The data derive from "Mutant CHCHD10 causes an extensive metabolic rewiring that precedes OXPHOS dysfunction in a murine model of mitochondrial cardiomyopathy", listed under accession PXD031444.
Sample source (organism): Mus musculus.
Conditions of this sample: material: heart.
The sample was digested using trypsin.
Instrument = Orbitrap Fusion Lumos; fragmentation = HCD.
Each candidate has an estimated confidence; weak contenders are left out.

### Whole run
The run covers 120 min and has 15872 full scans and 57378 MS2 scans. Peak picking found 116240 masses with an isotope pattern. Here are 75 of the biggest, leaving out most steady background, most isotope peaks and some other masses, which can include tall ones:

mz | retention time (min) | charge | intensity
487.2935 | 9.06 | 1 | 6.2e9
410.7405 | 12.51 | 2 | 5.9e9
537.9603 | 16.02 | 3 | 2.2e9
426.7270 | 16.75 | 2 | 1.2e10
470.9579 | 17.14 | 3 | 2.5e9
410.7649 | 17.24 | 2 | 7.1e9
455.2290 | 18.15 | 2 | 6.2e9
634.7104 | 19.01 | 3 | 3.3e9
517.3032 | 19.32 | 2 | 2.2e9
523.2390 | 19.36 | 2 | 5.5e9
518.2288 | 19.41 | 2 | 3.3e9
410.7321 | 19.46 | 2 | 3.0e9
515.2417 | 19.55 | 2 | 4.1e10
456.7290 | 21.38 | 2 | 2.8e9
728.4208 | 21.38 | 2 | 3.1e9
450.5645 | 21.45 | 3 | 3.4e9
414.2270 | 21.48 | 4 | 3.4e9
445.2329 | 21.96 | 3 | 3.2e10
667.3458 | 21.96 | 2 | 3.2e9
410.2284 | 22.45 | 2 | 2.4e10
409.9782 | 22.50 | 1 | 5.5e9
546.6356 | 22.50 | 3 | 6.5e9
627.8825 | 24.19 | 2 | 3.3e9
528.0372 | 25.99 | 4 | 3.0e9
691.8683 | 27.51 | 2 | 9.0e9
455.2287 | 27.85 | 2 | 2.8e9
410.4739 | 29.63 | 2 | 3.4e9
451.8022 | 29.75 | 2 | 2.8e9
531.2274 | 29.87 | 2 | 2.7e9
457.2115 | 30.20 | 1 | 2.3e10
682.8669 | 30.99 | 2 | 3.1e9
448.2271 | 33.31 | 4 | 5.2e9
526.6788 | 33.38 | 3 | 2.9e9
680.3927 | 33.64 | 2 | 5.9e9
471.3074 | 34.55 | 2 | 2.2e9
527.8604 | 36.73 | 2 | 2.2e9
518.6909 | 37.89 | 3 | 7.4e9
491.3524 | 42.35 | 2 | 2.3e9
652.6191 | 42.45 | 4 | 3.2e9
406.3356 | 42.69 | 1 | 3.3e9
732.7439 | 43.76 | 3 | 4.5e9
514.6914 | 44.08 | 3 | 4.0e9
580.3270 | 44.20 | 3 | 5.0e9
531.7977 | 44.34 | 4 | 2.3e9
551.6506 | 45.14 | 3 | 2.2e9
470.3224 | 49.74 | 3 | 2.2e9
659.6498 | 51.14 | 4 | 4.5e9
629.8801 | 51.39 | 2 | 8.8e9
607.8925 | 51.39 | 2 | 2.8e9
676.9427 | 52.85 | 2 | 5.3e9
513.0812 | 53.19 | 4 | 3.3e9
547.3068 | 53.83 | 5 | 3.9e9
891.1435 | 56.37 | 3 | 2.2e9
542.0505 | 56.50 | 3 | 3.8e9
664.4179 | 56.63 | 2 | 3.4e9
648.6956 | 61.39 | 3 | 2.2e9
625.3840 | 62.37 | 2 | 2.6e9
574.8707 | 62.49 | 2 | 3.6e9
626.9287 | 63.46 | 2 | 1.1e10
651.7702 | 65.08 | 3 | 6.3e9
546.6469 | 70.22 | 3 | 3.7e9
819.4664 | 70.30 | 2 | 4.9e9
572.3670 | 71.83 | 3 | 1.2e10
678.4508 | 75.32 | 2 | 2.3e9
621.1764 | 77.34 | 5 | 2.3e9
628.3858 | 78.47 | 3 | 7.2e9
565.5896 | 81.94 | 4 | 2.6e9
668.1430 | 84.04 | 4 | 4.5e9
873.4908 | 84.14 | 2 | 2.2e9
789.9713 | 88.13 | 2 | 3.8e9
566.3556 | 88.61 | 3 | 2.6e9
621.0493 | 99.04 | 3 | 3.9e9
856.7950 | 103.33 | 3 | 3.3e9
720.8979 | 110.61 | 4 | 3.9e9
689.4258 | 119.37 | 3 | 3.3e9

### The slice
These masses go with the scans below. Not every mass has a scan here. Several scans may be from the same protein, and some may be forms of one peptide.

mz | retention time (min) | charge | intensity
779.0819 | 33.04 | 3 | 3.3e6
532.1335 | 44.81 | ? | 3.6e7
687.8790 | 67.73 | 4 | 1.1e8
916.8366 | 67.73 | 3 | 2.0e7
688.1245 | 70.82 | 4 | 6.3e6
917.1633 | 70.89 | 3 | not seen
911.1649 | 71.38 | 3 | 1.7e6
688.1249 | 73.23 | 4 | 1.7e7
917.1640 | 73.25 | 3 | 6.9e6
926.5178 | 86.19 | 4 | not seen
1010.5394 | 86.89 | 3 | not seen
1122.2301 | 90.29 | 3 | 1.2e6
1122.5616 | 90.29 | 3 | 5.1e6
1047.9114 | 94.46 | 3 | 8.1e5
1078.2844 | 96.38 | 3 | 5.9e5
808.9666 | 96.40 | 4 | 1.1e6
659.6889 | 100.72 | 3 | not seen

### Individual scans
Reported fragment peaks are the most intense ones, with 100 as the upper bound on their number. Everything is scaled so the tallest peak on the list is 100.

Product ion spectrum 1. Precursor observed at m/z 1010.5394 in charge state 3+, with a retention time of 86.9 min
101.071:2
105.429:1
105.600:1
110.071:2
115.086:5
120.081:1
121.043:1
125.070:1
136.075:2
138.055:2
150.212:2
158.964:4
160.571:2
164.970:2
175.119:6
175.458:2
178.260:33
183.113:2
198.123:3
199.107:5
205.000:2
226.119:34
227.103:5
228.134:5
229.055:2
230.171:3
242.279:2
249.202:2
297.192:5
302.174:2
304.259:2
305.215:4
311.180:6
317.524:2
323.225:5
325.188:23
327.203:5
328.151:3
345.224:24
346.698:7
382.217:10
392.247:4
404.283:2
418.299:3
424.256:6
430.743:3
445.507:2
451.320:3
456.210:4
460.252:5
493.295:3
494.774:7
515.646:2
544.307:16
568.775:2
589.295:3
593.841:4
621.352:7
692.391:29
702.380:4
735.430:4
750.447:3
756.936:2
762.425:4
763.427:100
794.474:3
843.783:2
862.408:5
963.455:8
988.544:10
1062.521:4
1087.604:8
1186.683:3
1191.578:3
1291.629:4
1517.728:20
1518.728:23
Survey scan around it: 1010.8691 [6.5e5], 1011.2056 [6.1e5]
Peak labels:
  175.119 y1
  345.224 y3
  460.252 y4
  589.295 y5
  702.380 y6
  862.408 y7
  963.455 y8
  1062.521 y9
  1291.629 y11
  1517.728 y13
  392.247 b1
  493.295 b2
  621.352 b3
  692.391 b4
  763.427 b5
  988.544 b7
  1087.604 b8
  1186.683 b9
  735.430 a5
  198.123 int(PQ-CO)
  199.107 int(PE-CO)
  226.119 int(PQ)
  227.103 int(PE)
  228.134 int(QV)
  325.188 int(PQV)
  327.203 int(QVV)
  328.151 int(PET)
  424.256 int(PQVV)
  456.210 int(PETQ)
  101.071 imm. Q
  305.215 cleaved tag
  1518.728 y13 M+1
Match: [TMTpro]-STQAAPQVVLNVPETQVTC[Carbamidomethyl]LEN[Deamidated]GLR
Match confidence: 99%

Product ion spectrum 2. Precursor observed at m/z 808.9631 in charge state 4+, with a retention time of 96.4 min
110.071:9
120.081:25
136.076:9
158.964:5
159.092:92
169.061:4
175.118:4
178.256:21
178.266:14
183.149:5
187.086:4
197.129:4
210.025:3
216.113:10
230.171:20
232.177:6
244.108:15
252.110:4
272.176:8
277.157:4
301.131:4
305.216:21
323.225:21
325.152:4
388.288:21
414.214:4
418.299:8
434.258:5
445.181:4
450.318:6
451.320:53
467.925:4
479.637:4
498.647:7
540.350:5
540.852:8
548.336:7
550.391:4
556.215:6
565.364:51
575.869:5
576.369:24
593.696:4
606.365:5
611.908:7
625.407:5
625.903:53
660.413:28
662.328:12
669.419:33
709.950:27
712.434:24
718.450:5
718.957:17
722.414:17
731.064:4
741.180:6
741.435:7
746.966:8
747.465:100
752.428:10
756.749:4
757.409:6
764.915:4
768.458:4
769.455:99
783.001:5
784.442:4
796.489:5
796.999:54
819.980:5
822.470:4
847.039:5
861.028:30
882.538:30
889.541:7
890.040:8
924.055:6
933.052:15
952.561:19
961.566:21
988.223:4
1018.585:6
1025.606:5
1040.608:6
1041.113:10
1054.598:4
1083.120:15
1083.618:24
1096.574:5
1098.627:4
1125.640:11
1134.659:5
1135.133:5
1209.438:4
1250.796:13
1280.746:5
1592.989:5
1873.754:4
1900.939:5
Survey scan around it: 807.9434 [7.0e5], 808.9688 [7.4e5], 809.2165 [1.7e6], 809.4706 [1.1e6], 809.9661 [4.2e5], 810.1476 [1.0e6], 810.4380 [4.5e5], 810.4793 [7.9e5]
Peak labels:
  451.320 y1
  565.364 y2
  712.434 y3
  769.455 y4
  882.538 y5
  1125.640 y7
  434.258 b1
  540.852 b4++
  576.369 b5++
  1250.796 b6
  625.903 b6++
  669.419 b7++
  718.957 b8++
  747.465 b9++
  1592.989 b10
  796.999 b10++
  861.028 b11++
  889.541 b12++
  933.052 b13++
  961.566 b14++
  1054.598 b15++
  1083.120 b16++
  548.336 y2-NH3
  752.428 y4-NH3
  660.413 b7-H2O++
  709.950 b8-H2O++
  924.055 b13-H2O++
  952.561 b14-H2O++
  216.113 int(GW-CO)
  244.108 int(GW)
  301.131 int(GWG)
  414.214 int(GWLG)
  120.081 imm. F
  159.092 imm. W
  305.216 cleaved tag
  890.040 b12++ M+1
  1083.618 b16++ M+1
Match: [TMTpro]-EK[TMTpro]LTAVSVGVQGSGWGWLGFNK[TMTpro]
Match confidence: 99%

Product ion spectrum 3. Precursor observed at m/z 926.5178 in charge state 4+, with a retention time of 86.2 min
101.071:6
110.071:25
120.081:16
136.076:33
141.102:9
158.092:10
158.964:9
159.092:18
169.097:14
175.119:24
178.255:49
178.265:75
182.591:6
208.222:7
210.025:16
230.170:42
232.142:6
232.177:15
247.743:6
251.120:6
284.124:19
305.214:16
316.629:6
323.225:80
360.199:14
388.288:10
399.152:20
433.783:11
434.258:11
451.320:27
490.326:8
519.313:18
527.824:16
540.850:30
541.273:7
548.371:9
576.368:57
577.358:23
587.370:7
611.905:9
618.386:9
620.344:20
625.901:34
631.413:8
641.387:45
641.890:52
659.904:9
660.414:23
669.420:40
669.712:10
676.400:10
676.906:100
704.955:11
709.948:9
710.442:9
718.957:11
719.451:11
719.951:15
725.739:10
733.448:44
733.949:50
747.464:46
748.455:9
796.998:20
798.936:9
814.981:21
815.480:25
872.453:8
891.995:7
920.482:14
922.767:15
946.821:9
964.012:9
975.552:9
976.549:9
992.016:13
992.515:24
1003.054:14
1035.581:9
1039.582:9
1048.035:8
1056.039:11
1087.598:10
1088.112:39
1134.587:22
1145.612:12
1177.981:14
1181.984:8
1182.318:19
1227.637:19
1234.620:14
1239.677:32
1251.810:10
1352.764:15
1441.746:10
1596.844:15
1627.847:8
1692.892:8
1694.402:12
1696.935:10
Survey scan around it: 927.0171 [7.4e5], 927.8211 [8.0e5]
Against scan 2, the neutral mass is about 470.22 Da heavier. Recurring here: scan 2's b1, b4++, b5++, b6++, b7++, b8++, b9++ and b10++. Shifted by that mass: scan 2's y2 to 1035.581 (y6 here), y4 to 1239.677 (y8 here), y5 to 1352.764 (y9 here).
Peak labels:
  175.119 y1
  232.142 y2
  360.199 y3
  1035.581 y6
  1239.677 y8
  620.344 y8++
  1352.764 y9
  992.016 y15++
  1056.039 y16++
  434.258 b1
  433.783 b2++
  490.326 b3++
  540.850 b4++
  576.368 b5++
  625.901 b6++
  669.420 b7++
  718.957 b8++
  747.464 b9++
  796.998 b10++
  158.092 y1-NH3
  660.414 b7-H2O++
  709.948 b8-H2O++
  710.442 b8-NH3++
  676.400 int(NK[TMTpro]E)
  101.071 imm. Q
  120.081 imm. F
  159.092 imm. W
  305.214 cleaved tag
  992.515 y15++ M+1
Match: [TMTpro]-EK[TMTpro]LTAVSVGVQGSGWGWLGFNK[TMTpro]EQGR
Match confidence: 99%

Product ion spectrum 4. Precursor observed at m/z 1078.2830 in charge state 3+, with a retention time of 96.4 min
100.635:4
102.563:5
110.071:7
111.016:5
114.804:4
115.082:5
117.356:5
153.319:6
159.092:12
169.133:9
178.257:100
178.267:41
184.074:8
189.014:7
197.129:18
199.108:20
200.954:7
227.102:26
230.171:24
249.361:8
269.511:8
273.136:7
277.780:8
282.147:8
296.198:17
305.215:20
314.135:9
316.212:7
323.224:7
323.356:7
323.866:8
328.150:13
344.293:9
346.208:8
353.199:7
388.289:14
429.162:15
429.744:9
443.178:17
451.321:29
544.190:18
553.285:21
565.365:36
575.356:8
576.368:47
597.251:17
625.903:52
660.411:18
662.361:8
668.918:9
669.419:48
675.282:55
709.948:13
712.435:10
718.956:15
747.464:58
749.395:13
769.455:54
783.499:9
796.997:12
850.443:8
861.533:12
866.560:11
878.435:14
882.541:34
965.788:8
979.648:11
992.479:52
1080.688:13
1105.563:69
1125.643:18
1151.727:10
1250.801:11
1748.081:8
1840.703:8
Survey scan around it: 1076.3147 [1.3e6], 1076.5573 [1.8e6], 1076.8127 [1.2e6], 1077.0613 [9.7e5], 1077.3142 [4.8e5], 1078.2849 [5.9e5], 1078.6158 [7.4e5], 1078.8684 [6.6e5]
The same neutral mass as scan 2, in a different charge state and at about the same time. The peaks in common include scan 2's b9++, b10++, y1, y2, y3, y4, y5 and y7.
Peak labels:
  451.321 y1
  565.365 y2
  712.435 y3
  769.455 y4
  882.541 y5
  1125.643 y7
  866.560 b2
  979.648 b3
  1080.688 b4
  1151.727 b5
  576.368 b5++
  1250.801 b6
  625.903 b6++
  669.419 b7++
  718.956 b8++
  747.464 b9++
  796.997 b10++
  660.411 b7-H2O++
  709.948 b8-H2O++
  159.092 imm. W
  305.215 cleaved tag
Match: [TMTpro]-EK[TMTpro]LTAVSVGVQGSGWGWLGFNK[TMTpro]
Match confidence: 99%

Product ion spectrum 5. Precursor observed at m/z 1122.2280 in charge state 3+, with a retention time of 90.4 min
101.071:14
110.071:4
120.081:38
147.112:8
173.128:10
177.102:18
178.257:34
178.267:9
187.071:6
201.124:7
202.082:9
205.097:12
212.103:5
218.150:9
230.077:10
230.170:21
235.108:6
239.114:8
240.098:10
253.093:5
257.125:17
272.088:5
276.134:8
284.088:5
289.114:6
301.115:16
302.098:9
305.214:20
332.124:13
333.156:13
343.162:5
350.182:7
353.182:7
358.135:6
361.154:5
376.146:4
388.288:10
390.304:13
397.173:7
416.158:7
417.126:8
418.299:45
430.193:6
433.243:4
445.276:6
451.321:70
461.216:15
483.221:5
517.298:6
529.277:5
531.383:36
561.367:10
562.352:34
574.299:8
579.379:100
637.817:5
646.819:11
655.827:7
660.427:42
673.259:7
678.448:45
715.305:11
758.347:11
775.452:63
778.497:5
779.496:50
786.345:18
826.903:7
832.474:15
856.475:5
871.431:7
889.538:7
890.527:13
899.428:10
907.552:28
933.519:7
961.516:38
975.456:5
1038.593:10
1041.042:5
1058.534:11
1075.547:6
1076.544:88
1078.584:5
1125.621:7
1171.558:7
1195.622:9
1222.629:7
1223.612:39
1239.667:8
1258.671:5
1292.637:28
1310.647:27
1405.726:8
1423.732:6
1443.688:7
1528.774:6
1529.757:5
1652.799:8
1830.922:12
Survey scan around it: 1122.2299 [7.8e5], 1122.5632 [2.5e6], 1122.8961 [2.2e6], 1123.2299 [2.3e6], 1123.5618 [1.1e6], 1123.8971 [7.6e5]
Peak labels:
  451.321 y1
  579.379 y2
  678.448 y3
  779.496 y4
  907.552 y5
  1038.593 y6
  1125.621 y7
  1239.667 y8
  1528.774 y11
  418.299 b1
  531.383 b2
  660.427 b3
  775.452 b4
  832.474 b5
  961.516 b6
  1076.544 b7
  1223.612 b8
  1310.647 b9
  1423.732 b10
  1652.799 b12
  561.367 y2-H2O
  562.352 y2-NH3
  889.538 y5-H2O
  890.527 y5-NH3
  445.276 y5-H2O++
  1058.534 b7-H2O
  1292.637 b9-H2O
  1405.726 b10-H2O
  390.304 a1
  933.519 a6
  1195.622 a8
  173.128 int(SL-CO)
  187.071 int(GE)
  201.124 int(SL)
  202.082 int(SN)
  230.077 int(ND)
  235.108 int(FS)
  284.088 int(EDG-H2O)
  289.114 int(SSN)
  301.115 int(NDA)
  302.098 int(EDG)
  343.162 int(LND)
  361.154 int(MQT)
  376.146 int(SSNS)
  417.126 int(DGED)
  430.193 int(SLND)
  101.071 imm. Q
  120.081 imm. F
  305.214 cleaved tag
Match: [TMTpro]-LLEDGEDFSLNDALDSSNSMQTVQK[TMTpro]
Match confidence: 99%

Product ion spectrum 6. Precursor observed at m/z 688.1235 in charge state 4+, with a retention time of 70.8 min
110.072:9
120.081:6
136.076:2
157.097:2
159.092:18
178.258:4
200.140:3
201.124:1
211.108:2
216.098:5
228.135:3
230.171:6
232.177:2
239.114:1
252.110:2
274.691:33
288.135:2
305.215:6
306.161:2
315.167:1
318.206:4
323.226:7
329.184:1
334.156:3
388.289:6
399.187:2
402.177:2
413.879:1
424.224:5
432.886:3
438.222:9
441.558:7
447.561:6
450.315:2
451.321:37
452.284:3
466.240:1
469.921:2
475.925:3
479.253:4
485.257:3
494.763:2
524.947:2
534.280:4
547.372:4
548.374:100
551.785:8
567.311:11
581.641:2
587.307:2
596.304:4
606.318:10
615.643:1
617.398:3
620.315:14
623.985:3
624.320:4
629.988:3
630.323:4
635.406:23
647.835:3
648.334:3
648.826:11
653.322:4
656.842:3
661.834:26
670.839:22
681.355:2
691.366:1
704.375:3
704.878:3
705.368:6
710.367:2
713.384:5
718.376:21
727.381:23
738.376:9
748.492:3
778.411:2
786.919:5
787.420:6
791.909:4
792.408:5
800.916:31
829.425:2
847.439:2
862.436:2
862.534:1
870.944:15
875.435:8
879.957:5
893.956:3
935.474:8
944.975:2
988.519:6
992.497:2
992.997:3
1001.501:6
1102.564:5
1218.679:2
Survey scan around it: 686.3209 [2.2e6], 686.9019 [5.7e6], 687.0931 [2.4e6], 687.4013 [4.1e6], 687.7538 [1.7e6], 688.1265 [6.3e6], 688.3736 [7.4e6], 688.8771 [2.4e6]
Peak labels:
  451.321 y1
  548.374 y2
  274.691 y2++
  635.406 y3
  318.206 y3++
  748.492 y4
  862.534 y5
  452.284 b1
  567.311 b2
  681.355 b4
  738.376 b5
  875.435 b6
  438.222 b6++
  988.519 b7
  494.763 b7++
  1102.564 b8
  551.785 b8++
  620.315 b9++
  413.879 b9+++
  670.839 b10++
  447.561 b10+++
  727.381 b11++
  485.257 b11+++
  800.916 b12++
  534.280 b12+++
  893.956 b13++
  596.304 b13+++
  629.988 b14+++
  1001.501 b15++
  617.398 y3-H2O
  606.318 b3-H2O
  661.834 b10-H2O++
  718.376 b11-H2O++
  791.909 b12-H2O++
  792.408 b12-NH3++
  935.474 b14-H2O++
  992.497 b15-H2O++
  847.439 a6
  200.140 int(IN-CO)
  201.124 int(LS)
  216.098 int(TN)
  228.135 int(IN)
  239.114 int(HT)
  252.110 int(NH)
  288.135 int(WT)
  306.161 int(FW-CO)
  315.167 int(NLS)
  329.184 int(TNL)
  334.156 int(FW)
  402.177 int(WTN)
  466.240 int(INHT)
  110.072 imm. H
  120.081 imm. F
  159.092 imm. W
  305.215 cleaved tag
  630.323 b14+++ M+1
  992.997 b15-H2O++ M+1
Match: [TMTpro]-FN[Deamidated]GGGHINHTIFWTNLSPK[TMTpro]
Match confidence: 99%

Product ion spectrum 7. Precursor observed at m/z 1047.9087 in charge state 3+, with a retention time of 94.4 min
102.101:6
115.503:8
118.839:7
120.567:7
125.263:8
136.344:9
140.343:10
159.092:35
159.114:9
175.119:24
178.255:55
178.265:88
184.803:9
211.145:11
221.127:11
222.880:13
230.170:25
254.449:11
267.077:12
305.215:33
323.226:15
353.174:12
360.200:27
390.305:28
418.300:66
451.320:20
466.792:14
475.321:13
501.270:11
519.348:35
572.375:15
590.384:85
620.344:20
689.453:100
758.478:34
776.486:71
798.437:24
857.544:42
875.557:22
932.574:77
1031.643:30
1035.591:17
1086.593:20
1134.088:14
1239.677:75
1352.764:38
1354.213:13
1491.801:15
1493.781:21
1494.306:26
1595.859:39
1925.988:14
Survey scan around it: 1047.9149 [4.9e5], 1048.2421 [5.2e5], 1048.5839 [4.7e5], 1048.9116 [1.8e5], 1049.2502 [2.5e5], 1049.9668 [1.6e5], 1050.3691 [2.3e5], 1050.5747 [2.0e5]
Compared with scan 3, the neutral mass is about 561.34 Da lighter. Shared peaks include scan 3's y1, y3, y6, y8, y8++ and y9.
Peak labels:
  175.119 y1
  360.200 y3
  1035.591 y6
  1239.677 y8
  620.344 y8++
  1352.764 y9
  1595.859 y11
  798.437 y11++
  1925.988 y14
  1134.088 y18++
  418.300 b1
  519.348 b2
  590.384 b3
  689.453 b4
  776.486 b5
  875.557 b6
  932.574 b7
  1031.643 b8
  1354.213 y23-NH3++
  572.375 b3-H2O
  758.478 b5-H2O
  857.544 b6-H2O
  390.305 a1
  159.092 imm. W
  305.215 cleaved tag
Match: [TMTpro]-LTAVSVGVQGSGWGWLGFNK[TMTpro]EQGR
Match confidence: 99%

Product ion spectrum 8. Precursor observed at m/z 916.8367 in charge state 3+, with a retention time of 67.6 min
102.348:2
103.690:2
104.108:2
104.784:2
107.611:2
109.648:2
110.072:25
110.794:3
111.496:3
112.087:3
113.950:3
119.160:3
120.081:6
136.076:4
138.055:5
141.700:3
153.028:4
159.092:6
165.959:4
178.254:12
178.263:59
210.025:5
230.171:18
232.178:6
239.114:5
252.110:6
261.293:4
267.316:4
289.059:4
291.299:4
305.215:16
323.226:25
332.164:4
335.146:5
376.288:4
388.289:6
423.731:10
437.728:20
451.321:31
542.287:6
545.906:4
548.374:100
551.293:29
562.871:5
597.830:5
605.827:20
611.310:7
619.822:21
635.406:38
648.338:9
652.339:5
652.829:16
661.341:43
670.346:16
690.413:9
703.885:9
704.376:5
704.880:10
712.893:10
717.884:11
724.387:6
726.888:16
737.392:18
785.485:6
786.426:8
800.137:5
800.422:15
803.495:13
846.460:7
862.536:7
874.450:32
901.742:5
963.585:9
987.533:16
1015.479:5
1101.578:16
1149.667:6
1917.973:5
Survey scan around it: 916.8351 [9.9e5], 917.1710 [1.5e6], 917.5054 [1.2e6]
Against scan 6, the neutral mass is about 0.98 Da lighter. The peaks in common include scan 6's y1, y2, y3 and y5. Moved by the same mass, divided by the ion's charge: that scan's b5 to 737.392, b6 to 874.450, b6++ to 437.728, b7 to 987.533, b8 to 1101.578.
Peak labels:
  451.321 y1
  548.374 y2
  635.406 y3
  862.536 y5
  963.585 y6
  1149.667 y7
  737.392 b5
  874.450 b6
  437.728 b6++
  987.533 b7
  1101.578 b8
  551.293 b8++
  619.822 b9++
  670.346 b10++
  726.888 b11++
  800.422 b12++
  542.287 b8-H2O++
  611.310 b9-NH3++
  661.341 b10-H2O++
  717.884 b11-H2O++
  846.460 a6
  239.114 int(HT)
  252.110 int(NH)
  110.072 imm. H
  120.081 imm. F
  159.092 imm. W
  305.215 cleaved tag
Match: [TMTpro]-FNGGGHINHTIFWTNLSPK[TMTpro]
Match confidence: 99%

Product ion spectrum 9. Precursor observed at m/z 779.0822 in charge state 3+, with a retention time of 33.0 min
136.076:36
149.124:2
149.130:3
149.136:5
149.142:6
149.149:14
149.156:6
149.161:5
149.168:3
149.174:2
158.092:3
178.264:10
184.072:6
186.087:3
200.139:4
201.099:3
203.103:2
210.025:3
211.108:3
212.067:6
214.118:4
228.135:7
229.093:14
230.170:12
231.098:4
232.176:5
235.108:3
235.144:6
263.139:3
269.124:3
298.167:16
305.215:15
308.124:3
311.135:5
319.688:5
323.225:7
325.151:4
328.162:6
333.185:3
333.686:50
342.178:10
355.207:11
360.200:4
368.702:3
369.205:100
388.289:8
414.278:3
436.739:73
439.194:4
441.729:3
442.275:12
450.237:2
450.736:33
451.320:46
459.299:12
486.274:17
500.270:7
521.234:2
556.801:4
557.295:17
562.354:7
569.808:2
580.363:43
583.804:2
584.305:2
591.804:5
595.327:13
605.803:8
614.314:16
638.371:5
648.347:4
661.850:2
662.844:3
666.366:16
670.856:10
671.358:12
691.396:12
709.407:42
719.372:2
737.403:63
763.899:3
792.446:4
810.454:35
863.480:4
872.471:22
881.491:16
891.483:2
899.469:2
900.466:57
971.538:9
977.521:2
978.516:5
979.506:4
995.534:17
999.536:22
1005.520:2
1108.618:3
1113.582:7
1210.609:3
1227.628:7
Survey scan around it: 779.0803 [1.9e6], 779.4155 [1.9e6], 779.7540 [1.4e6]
Peak labels:
  451.320 y1
  580.363 y2
  709.407 y3
  355.207 y3++
  810.454 y4
  881.491 y5
  995.534 y6
  1108.618 y7
  442.275 b1
  595.327 b2
  298.167 b2++
  666.366 b3
  333.686 b3++
  737.403 b4
  369.205 b4++
  900.466 b5
  450.736 b5++
  999.536 b6
  500.270 b6++
  1113.582 b7
  557.295 b7++
  1227.628 b8
  614.314 b8++
  670.856 b9++
  562.354 y2-H2O
  691.396 y3-H2O
  792.446 y4-H2O
  863.480 y5-H2O
  977.521 y6-H2O
  978.516 y6-NH3
  360.200 b4-H2O++
  441.729 b5-H2O++
  605.803 b8-NH3++
  661.850 b9-H2O++
  414.278 a1
  638.371 a3
  872.471 a5
  971.538 a6
  158.092 int(NA-CO)
  186.087 int(NA)
  200.139 int(NL-CO)
  201.099 int(NN-CO)
  203.103 int(TE-CO)
  214.118 int(VN)
  228.135 int(NL)
  229.093 int(NN)
  231.098 int(TE)
  235.108 int(AY)
  235.144 int(YV-CO)
  263.139 int(YV)
  328.162 int(VNN)
  342.178 int(NNL)
  136.076 imm. Y
  305.215 cleaved tag
  671.358 b9++ M+1
Match: [TMTpro]-HH[Oxidation]AAYVNNLNATEEK[TMTpro]
Match confidence: 85%
Lower-ranked matches: none of these - 15%

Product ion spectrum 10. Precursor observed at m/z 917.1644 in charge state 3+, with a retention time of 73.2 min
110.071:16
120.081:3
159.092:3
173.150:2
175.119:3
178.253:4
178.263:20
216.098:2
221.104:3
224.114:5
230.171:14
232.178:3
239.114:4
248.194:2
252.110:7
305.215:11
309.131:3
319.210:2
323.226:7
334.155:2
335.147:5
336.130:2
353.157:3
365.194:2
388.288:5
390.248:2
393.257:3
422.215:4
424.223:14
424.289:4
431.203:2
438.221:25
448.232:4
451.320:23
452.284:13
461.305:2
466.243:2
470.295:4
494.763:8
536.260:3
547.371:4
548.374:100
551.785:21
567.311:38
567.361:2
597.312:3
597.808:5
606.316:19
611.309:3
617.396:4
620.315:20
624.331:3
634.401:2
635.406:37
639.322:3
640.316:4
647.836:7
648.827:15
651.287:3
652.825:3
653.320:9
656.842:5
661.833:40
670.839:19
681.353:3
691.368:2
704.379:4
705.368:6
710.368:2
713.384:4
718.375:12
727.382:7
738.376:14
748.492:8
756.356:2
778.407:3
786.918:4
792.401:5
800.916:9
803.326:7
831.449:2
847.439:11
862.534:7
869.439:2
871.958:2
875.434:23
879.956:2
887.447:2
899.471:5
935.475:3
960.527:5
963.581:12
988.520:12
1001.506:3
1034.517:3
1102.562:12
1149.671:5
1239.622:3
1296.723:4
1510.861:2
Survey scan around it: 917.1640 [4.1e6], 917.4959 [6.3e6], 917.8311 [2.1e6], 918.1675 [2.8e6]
The same neutral mass as scan 6, at another charge, but 2 min later. The peaks in common include that scan's b11++, b12++, b15++, y1, y2, y3, y4 and y5.
Peak labels:
  451.320 y1
  548.374 y2
  635.406 y3
  748.492 y4
  862.534 y5
  963.581 y6
  1149.671 y7
  1296.723 y8
  1510.861 y10
  452.284 b1
  567.311 b2
  624.331 b3
  681.353 b4
  738.376 b5
  875.434 b6
  438.221 b6++
  988.520 b7
  494.763 b7++
  1102.562 b8
  551.785 b8++
  1239.622 b9
  620.315 b9++
  670.839 b10++
  727.382 b11++
  800.916 b12++
  1001.506 b15++
  617.396 y3-H2O
  606.316 b3-H2O
  611.309 b9-H2O++
  661.833 b10-H2O++
  718.375 b11-H2O++
  792.401 b12-NH3++
  935.475 b14-H2O++
  424.289 a1
  847.439 a6
  960.527 a7
  216.098 int(TN)
  221.104 int(HT-H2O)
  224.114 int(NH-CO)
  239.114 int(HT)
  252.110 int(NH)
  309.131 int(GGGH)
  334.155 int(FW)
  335.147 int(NHT-H2O)
  353.157 int(NHT)
  365.194 int(HIN)
  422.215 int(GHIN)
  466.243 int(INHT)
  110.071 imm. H
  120.081 imm. F
  159.092 imm. W
  305.215 cleaved tag
Match: [TMTpro]-FN[Deamidated]GGGHINHTIFWTNLSPK[TMTpro]
Match confidence: 99%

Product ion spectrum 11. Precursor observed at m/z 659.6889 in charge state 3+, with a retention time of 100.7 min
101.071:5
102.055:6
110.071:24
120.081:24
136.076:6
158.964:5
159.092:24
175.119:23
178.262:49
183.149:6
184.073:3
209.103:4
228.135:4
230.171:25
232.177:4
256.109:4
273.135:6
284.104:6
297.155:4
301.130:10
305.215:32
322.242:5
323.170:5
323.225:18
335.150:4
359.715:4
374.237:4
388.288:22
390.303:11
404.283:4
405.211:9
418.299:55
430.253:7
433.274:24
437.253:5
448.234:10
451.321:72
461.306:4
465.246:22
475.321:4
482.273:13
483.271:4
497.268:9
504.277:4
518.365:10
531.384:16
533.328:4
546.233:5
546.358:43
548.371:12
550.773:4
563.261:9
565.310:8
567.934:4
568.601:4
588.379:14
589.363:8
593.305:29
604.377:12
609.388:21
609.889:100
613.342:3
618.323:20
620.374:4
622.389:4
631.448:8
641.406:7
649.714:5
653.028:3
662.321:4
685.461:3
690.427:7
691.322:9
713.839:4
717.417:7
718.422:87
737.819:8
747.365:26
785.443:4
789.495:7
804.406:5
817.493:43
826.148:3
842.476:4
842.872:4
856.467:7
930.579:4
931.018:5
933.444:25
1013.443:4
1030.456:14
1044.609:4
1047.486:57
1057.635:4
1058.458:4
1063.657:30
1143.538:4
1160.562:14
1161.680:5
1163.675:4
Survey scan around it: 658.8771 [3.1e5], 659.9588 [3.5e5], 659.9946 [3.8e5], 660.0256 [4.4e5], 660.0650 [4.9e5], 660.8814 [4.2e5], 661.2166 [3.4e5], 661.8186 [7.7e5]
Peak labels:
  175.119 y1
  405.211 y3
  504.277 y4
  618.323 y5
  747.365 y6
  933.444 y7
  1047.486 y8
  1160.562 y9
  418.299 b1
  604.377 b2
  718.422 b3
  817.493 b4
  930.579 b5
  1044.609 b6
  1030.456 y8-NH3
  1143.538 y9-NH3
  390.303 a1
  690.427 a3
  789.495 a4
  102.055 imm. E
  159.092 imm. W
  305.215 cleaved tag
Match: [TMTpro]-IWNVINWENVTER
Match confidence: 99%

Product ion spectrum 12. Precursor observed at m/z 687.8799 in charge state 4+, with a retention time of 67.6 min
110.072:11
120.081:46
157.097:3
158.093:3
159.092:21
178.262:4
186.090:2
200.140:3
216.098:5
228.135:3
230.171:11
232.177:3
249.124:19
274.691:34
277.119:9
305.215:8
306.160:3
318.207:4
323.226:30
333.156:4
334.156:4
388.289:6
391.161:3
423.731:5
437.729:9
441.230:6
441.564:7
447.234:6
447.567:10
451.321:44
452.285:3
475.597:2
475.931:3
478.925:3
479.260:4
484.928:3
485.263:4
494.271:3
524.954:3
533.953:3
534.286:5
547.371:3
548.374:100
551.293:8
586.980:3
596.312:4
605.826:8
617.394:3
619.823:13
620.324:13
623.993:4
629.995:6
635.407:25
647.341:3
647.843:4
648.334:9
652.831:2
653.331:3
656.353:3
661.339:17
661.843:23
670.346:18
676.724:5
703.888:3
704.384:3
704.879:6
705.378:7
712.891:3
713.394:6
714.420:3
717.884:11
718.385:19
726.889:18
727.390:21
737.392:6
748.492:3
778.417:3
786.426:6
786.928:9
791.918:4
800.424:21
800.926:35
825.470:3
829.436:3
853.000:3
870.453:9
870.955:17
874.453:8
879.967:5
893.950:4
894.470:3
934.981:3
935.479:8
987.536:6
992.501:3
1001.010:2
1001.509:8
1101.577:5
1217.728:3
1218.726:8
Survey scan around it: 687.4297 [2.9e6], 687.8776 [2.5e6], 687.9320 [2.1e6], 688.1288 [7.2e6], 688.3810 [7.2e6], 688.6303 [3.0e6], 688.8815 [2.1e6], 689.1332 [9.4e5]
The same neutral mass as scan 8, at another charge and at about the same time. Recurring here: scan 8's b8++, b9++, b10++, b11++, b12++, y1, y2 and y3.
Peak labels:
  451.321 y1
  548.374 y2
  274.691 y2++
  635.407 y3
  318.207 y3++
  748.492 y4
  452.285 b1
  737.392 b5
  874.453 b6
  437.729 b6++
  987.536 b7
  494.271 b7++
  1101.577 b8
  551.293 b8++
  619.823 b9++
  670.346 b10++
  447.234 b10+++
  726.889 b11++
  484.928 b11+++
  800.424 b12++
  533.953 b12+++
  1001.010 b15++
  617.394 y3-H2O
  485.263 b7-H2O++
  661.339 b10-H2O++
  717.884 b11-H2O++
  934.981 b14-H2O++
  935.479 b14-NH3++
  992.501 b15-NH3++
  200.140 int(IN-CO)
  216.098 int(TN)
  228.135 int(IN)
  306.160 int(FW-CO)
  334.156 int(FW)
  110.072 imm. H
  120.081 imm. F
  159.092 imm. W
  305.215 cleaved tag
  534.286 b12+++ M+1
  620.324 b9++ M+1
  661.843 b10-H2O++ M+1
  718.385 b11-H2O++ M+1
  727.390 b11++ M+1
  800.926 b12++ M+1
Match: [TMTpro]-FNGGGHINHTIFWTNLSPK[TMTpro]
Match confidence: 99%

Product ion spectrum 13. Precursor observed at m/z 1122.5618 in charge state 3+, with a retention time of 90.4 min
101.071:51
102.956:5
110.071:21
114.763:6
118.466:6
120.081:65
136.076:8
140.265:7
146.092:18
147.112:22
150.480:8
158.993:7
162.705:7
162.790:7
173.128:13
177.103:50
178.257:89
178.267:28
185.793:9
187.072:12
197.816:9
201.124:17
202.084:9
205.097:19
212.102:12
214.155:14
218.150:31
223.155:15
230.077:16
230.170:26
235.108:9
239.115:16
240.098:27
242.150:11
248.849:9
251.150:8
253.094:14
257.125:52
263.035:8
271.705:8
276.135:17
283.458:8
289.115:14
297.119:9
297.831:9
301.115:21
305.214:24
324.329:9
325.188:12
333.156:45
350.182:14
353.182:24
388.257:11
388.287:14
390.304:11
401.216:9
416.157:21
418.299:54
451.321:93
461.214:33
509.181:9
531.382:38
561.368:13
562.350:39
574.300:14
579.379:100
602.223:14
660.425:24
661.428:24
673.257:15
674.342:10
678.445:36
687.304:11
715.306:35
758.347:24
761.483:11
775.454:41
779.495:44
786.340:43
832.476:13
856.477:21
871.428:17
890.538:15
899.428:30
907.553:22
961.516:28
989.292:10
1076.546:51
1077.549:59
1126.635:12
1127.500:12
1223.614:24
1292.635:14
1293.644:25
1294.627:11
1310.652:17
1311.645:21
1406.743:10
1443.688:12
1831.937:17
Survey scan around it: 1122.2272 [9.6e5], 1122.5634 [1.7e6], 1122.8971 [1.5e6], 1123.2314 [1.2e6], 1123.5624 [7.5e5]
Peak labels:
  451.321 y1
  579.379 y2
  678.445 y3
  779.495 y4
  907.553 y5
  418.299 b1
  531.382 b2
  660.425 b3
  775.454 b4
  832.476 b5
  961.516 b6
  1076.546 b7
  1223.614 b8
  1310.652 b9
  561.368 y2-H2O
  562.350 y2-NH3
  661.428 y3-NH3
  761.483 y4-H2O
  1292.635 b9-H2O
  390.304 a1
  289.115 int(SSN)
  301.115 int(NDA)
  101.071 imm. Q
  120.081 imm. F
  305.214 cleaved tag
  1077.549 b7 M+1
  1293.644 b9-H2O M+1
  1311.645 b9 M+1
Match: [TMTpro]-LLEDGEDFSLNDALDSSNSMQTVQK[TMTpro] as its M+1 isotope
Match confidence: 45%
Lower-ranked matches: [TMTpro]-LLEDGEDFSLN[Deamidated]DALDSSNSMQTVQK[TMTpro] - 35%; [TMTpro]-LLEDGEDFSLNDALDSSN[Deamidated]SMQTVQK[TMTpro] - 20%
The extra dalton could be deamidation or an isotope peak.

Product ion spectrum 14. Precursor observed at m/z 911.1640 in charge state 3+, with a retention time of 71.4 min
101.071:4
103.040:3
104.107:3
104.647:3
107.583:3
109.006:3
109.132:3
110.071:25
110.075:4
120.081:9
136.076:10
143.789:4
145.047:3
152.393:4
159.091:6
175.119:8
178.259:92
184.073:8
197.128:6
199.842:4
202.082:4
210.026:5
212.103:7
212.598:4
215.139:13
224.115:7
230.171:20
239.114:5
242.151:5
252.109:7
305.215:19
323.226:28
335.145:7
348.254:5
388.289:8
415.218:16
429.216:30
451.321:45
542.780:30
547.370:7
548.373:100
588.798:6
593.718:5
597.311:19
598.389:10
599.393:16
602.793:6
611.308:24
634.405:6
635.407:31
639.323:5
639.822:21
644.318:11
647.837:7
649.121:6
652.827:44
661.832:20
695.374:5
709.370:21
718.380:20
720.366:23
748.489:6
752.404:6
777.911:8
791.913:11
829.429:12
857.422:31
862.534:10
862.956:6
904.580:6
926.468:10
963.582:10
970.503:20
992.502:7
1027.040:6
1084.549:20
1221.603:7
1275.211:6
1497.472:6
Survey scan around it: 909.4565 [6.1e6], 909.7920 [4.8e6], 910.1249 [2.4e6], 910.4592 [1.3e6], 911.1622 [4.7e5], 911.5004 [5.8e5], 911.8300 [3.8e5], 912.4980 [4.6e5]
Compared with scan 8, the neutral mass is about 17.02 Da lighter. The peaks in common include that scan's y1, y2, y3, y5 and y6. Shifted by that mass, divided by the ion's charge: scan 8's b5 to 720.366, b6 to 857.422, b6++ to 429.216, b7 to 970.503, b8 to 1084.549.
Peak labels:
  451.321 y1
  548.373 y2
  635.407 y3
  748.489 y4
  862.534 y5
  963.582 y6
  720.366 b5
  857.422 b6
  429.216 b6++
  970.503 b7
  1084.549 b8
  542.780 b8++
  1221.603 b9
  611.308 b9++
  661.832 b10++
  718.380 b11++
  791.913 b12++
  992.502 b15++
  602.793 b9-NH3++
  652.827 b10-H2O++
  709.370 b11-H2O++
  926.468 b14-H2O++
  829.429 a6
  197.128 int(TI-H2O)
  215.139 int(TI)
  224.115 int(NH-CO)
  239.114 int(HT)
  252.109 int(NH)
  110.071 imm. H
  120.081 imm. F
  159.091 imm. W
  305.215 cleaved tag
Match: [TMTpro]-FN[Ammonia-loss]GGGHINHTIFWTNLSPK[TMTpro]
Match confidence: 70%
Lower-ranked matches: none of these - 30%

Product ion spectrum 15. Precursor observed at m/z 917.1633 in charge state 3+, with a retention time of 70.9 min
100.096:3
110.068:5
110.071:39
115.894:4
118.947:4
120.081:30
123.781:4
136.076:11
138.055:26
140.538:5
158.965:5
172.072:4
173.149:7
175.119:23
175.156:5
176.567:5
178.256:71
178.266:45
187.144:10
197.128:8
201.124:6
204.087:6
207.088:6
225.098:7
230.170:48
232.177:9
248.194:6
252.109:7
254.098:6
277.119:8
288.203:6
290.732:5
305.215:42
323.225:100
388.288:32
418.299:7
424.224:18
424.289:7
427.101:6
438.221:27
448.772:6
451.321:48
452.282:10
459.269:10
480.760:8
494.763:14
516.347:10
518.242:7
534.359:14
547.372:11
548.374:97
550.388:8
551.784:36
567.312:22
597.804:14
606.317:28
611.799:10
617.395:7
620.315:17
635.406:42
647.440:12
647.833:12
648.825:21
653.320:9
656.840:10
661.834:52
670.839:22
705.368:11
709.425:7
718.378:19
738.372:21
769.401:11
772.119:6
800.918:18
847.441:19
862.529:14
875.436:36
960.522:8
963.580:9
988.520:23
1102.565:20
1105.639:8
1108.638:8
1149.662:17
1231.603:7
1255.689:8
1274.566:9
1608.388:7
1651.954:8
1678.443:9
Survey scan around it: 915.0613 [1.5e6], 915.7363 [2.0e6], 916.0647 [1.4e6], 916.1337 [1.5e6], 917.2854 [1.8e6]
The same neutral mass as scan 6, in a different charge state and at about the same time. The peaks in common include that scan's b8++, b9++, b10++, b12++, y1, y2, y3 and y5.
Peak labels:
  451.321 y1
  548.374 y2
  635.406 y3
  862.529 y5
  963.580 y6
  1149.662 y7
  452.282 b1
  567.312 b2
  738.372 b5
  875.436 b6
  438.221 b6++
  988.520 b7
  494.763 b7++
  1102.565 b8
  551.784 b8++
  620.315 b9++
  670.839 b10++
  800.918 b12++
  617.395 y3-H2O
  606.317 b3-H2O
  611.799 b9-NH3++
  661.834 b10-H2O++
  718.378 b11-H2O++
  424.289 a1
  847.441 a6
  960.522 a7
  172.072 int(GGG)
  201.124 int(LS)
  252.109 int(NH)
  110.071 imm. H
  120.081 imm. F
  305.215 cleaved tag
Match: [TMTpro]-FN[Deamidated]GGGHINHTIFWTNLSPK[TMTpro]
Match confidence: 99%

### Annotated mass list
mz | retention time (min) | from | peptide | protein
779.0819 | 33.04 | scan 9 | [TMTpro]-HH[Oxidation]AAYVNNLNATEEK[TMTpro] | Sod2
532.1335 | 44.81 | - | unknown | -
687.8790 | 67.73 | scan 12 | [TMTpro]-FNGGGHINHTIFWTNLSPK[TMTpro] | Sod2
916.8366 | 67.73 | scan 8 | [TMTpro]-FNGGGHINHTIFWTNLSPK[TMTpro] | Sod2
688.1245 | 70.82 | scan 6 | [TMTpro]-FN[Deamidated]GGGHINHTIFWTNLSPK[TMTpro] | Sod2
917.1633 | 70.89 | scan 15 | [TMTpro]-FN[Deamidated]GGGHINHTIFWTNLSPK[TMTpro] | Sod2
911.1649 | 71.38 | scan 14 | [TMTpro]-FN[Ammonia-loss]GGGHINHTIFWTNLSPK[TMTpro] (uncertain) | Sod2, if the peptide is right
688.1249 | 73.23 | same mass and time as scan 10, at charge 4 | [TMTpro]-FN[Deamidated]GGGHINHTIFWTNLSPK[TMTpro] | Sod2
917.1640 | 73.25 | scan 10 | [TMTpro]-FN[Deamidated]GGGHINHTIFWTNLSPK[TMTpro] | Sod2
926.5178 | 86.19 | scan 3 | [TMTpro]-EK[TMTpro]LTAVSVGVQGSGWGWLGFNK[TMTpro]EQGR | Sod2
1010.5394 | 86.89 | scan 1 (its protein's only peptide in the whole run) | [TMTpro]-STQAAPQVVLNVPETQVTC[Carbamidomethyl]LEN[Deamidated]GLR | Pmpcb (rests on one peptide)
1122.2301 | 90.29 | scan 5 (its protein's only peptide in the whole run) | [TMTpro]-LLEDGEDFSLNDALDSSNSMQTVQK[TMTpro] | Krt18 (or a close relative) (rests on one peptide)
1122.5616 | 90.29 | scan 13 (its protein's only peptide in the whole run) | [TMTpro]-LLEDGEDFSLNDALDSSNSMQTVQK[TMTpro] as its M+1 isotope (uncertain) | Krt18 (or a close relative) (rests on one peptide)
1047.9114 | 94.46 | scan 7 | [TMTpro]-LTAVSVGVQGSGWGWLGFNK[TMTpro]EQGR | Sod2
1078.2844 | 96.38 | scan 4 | [TMTpro]-EK[TMTpro]LTAVSVGVQGSGWGWLGFNK[TMTpro] | Sod2
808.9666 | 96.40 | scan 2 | [TMTpro]-EK[TMTpro]LTAVSVGVQGSGWGWLGFNK[TMTpro] | Sod2
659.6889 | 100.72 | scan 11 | [TMTpro]-IWNVINWENVTER | Sod2

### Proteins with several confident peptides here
- Scans 2, 3, 4, 6, 7, 8, 9, 10, 11, 12 and 15: 6 peptides of Superoxide dismutase [Mn], mitochondrial (Sod2, P09671). These scans cover residues 54-68, 90-108, 133-158 and 204-216 of its 222 residues. Scan 14 may belong here too.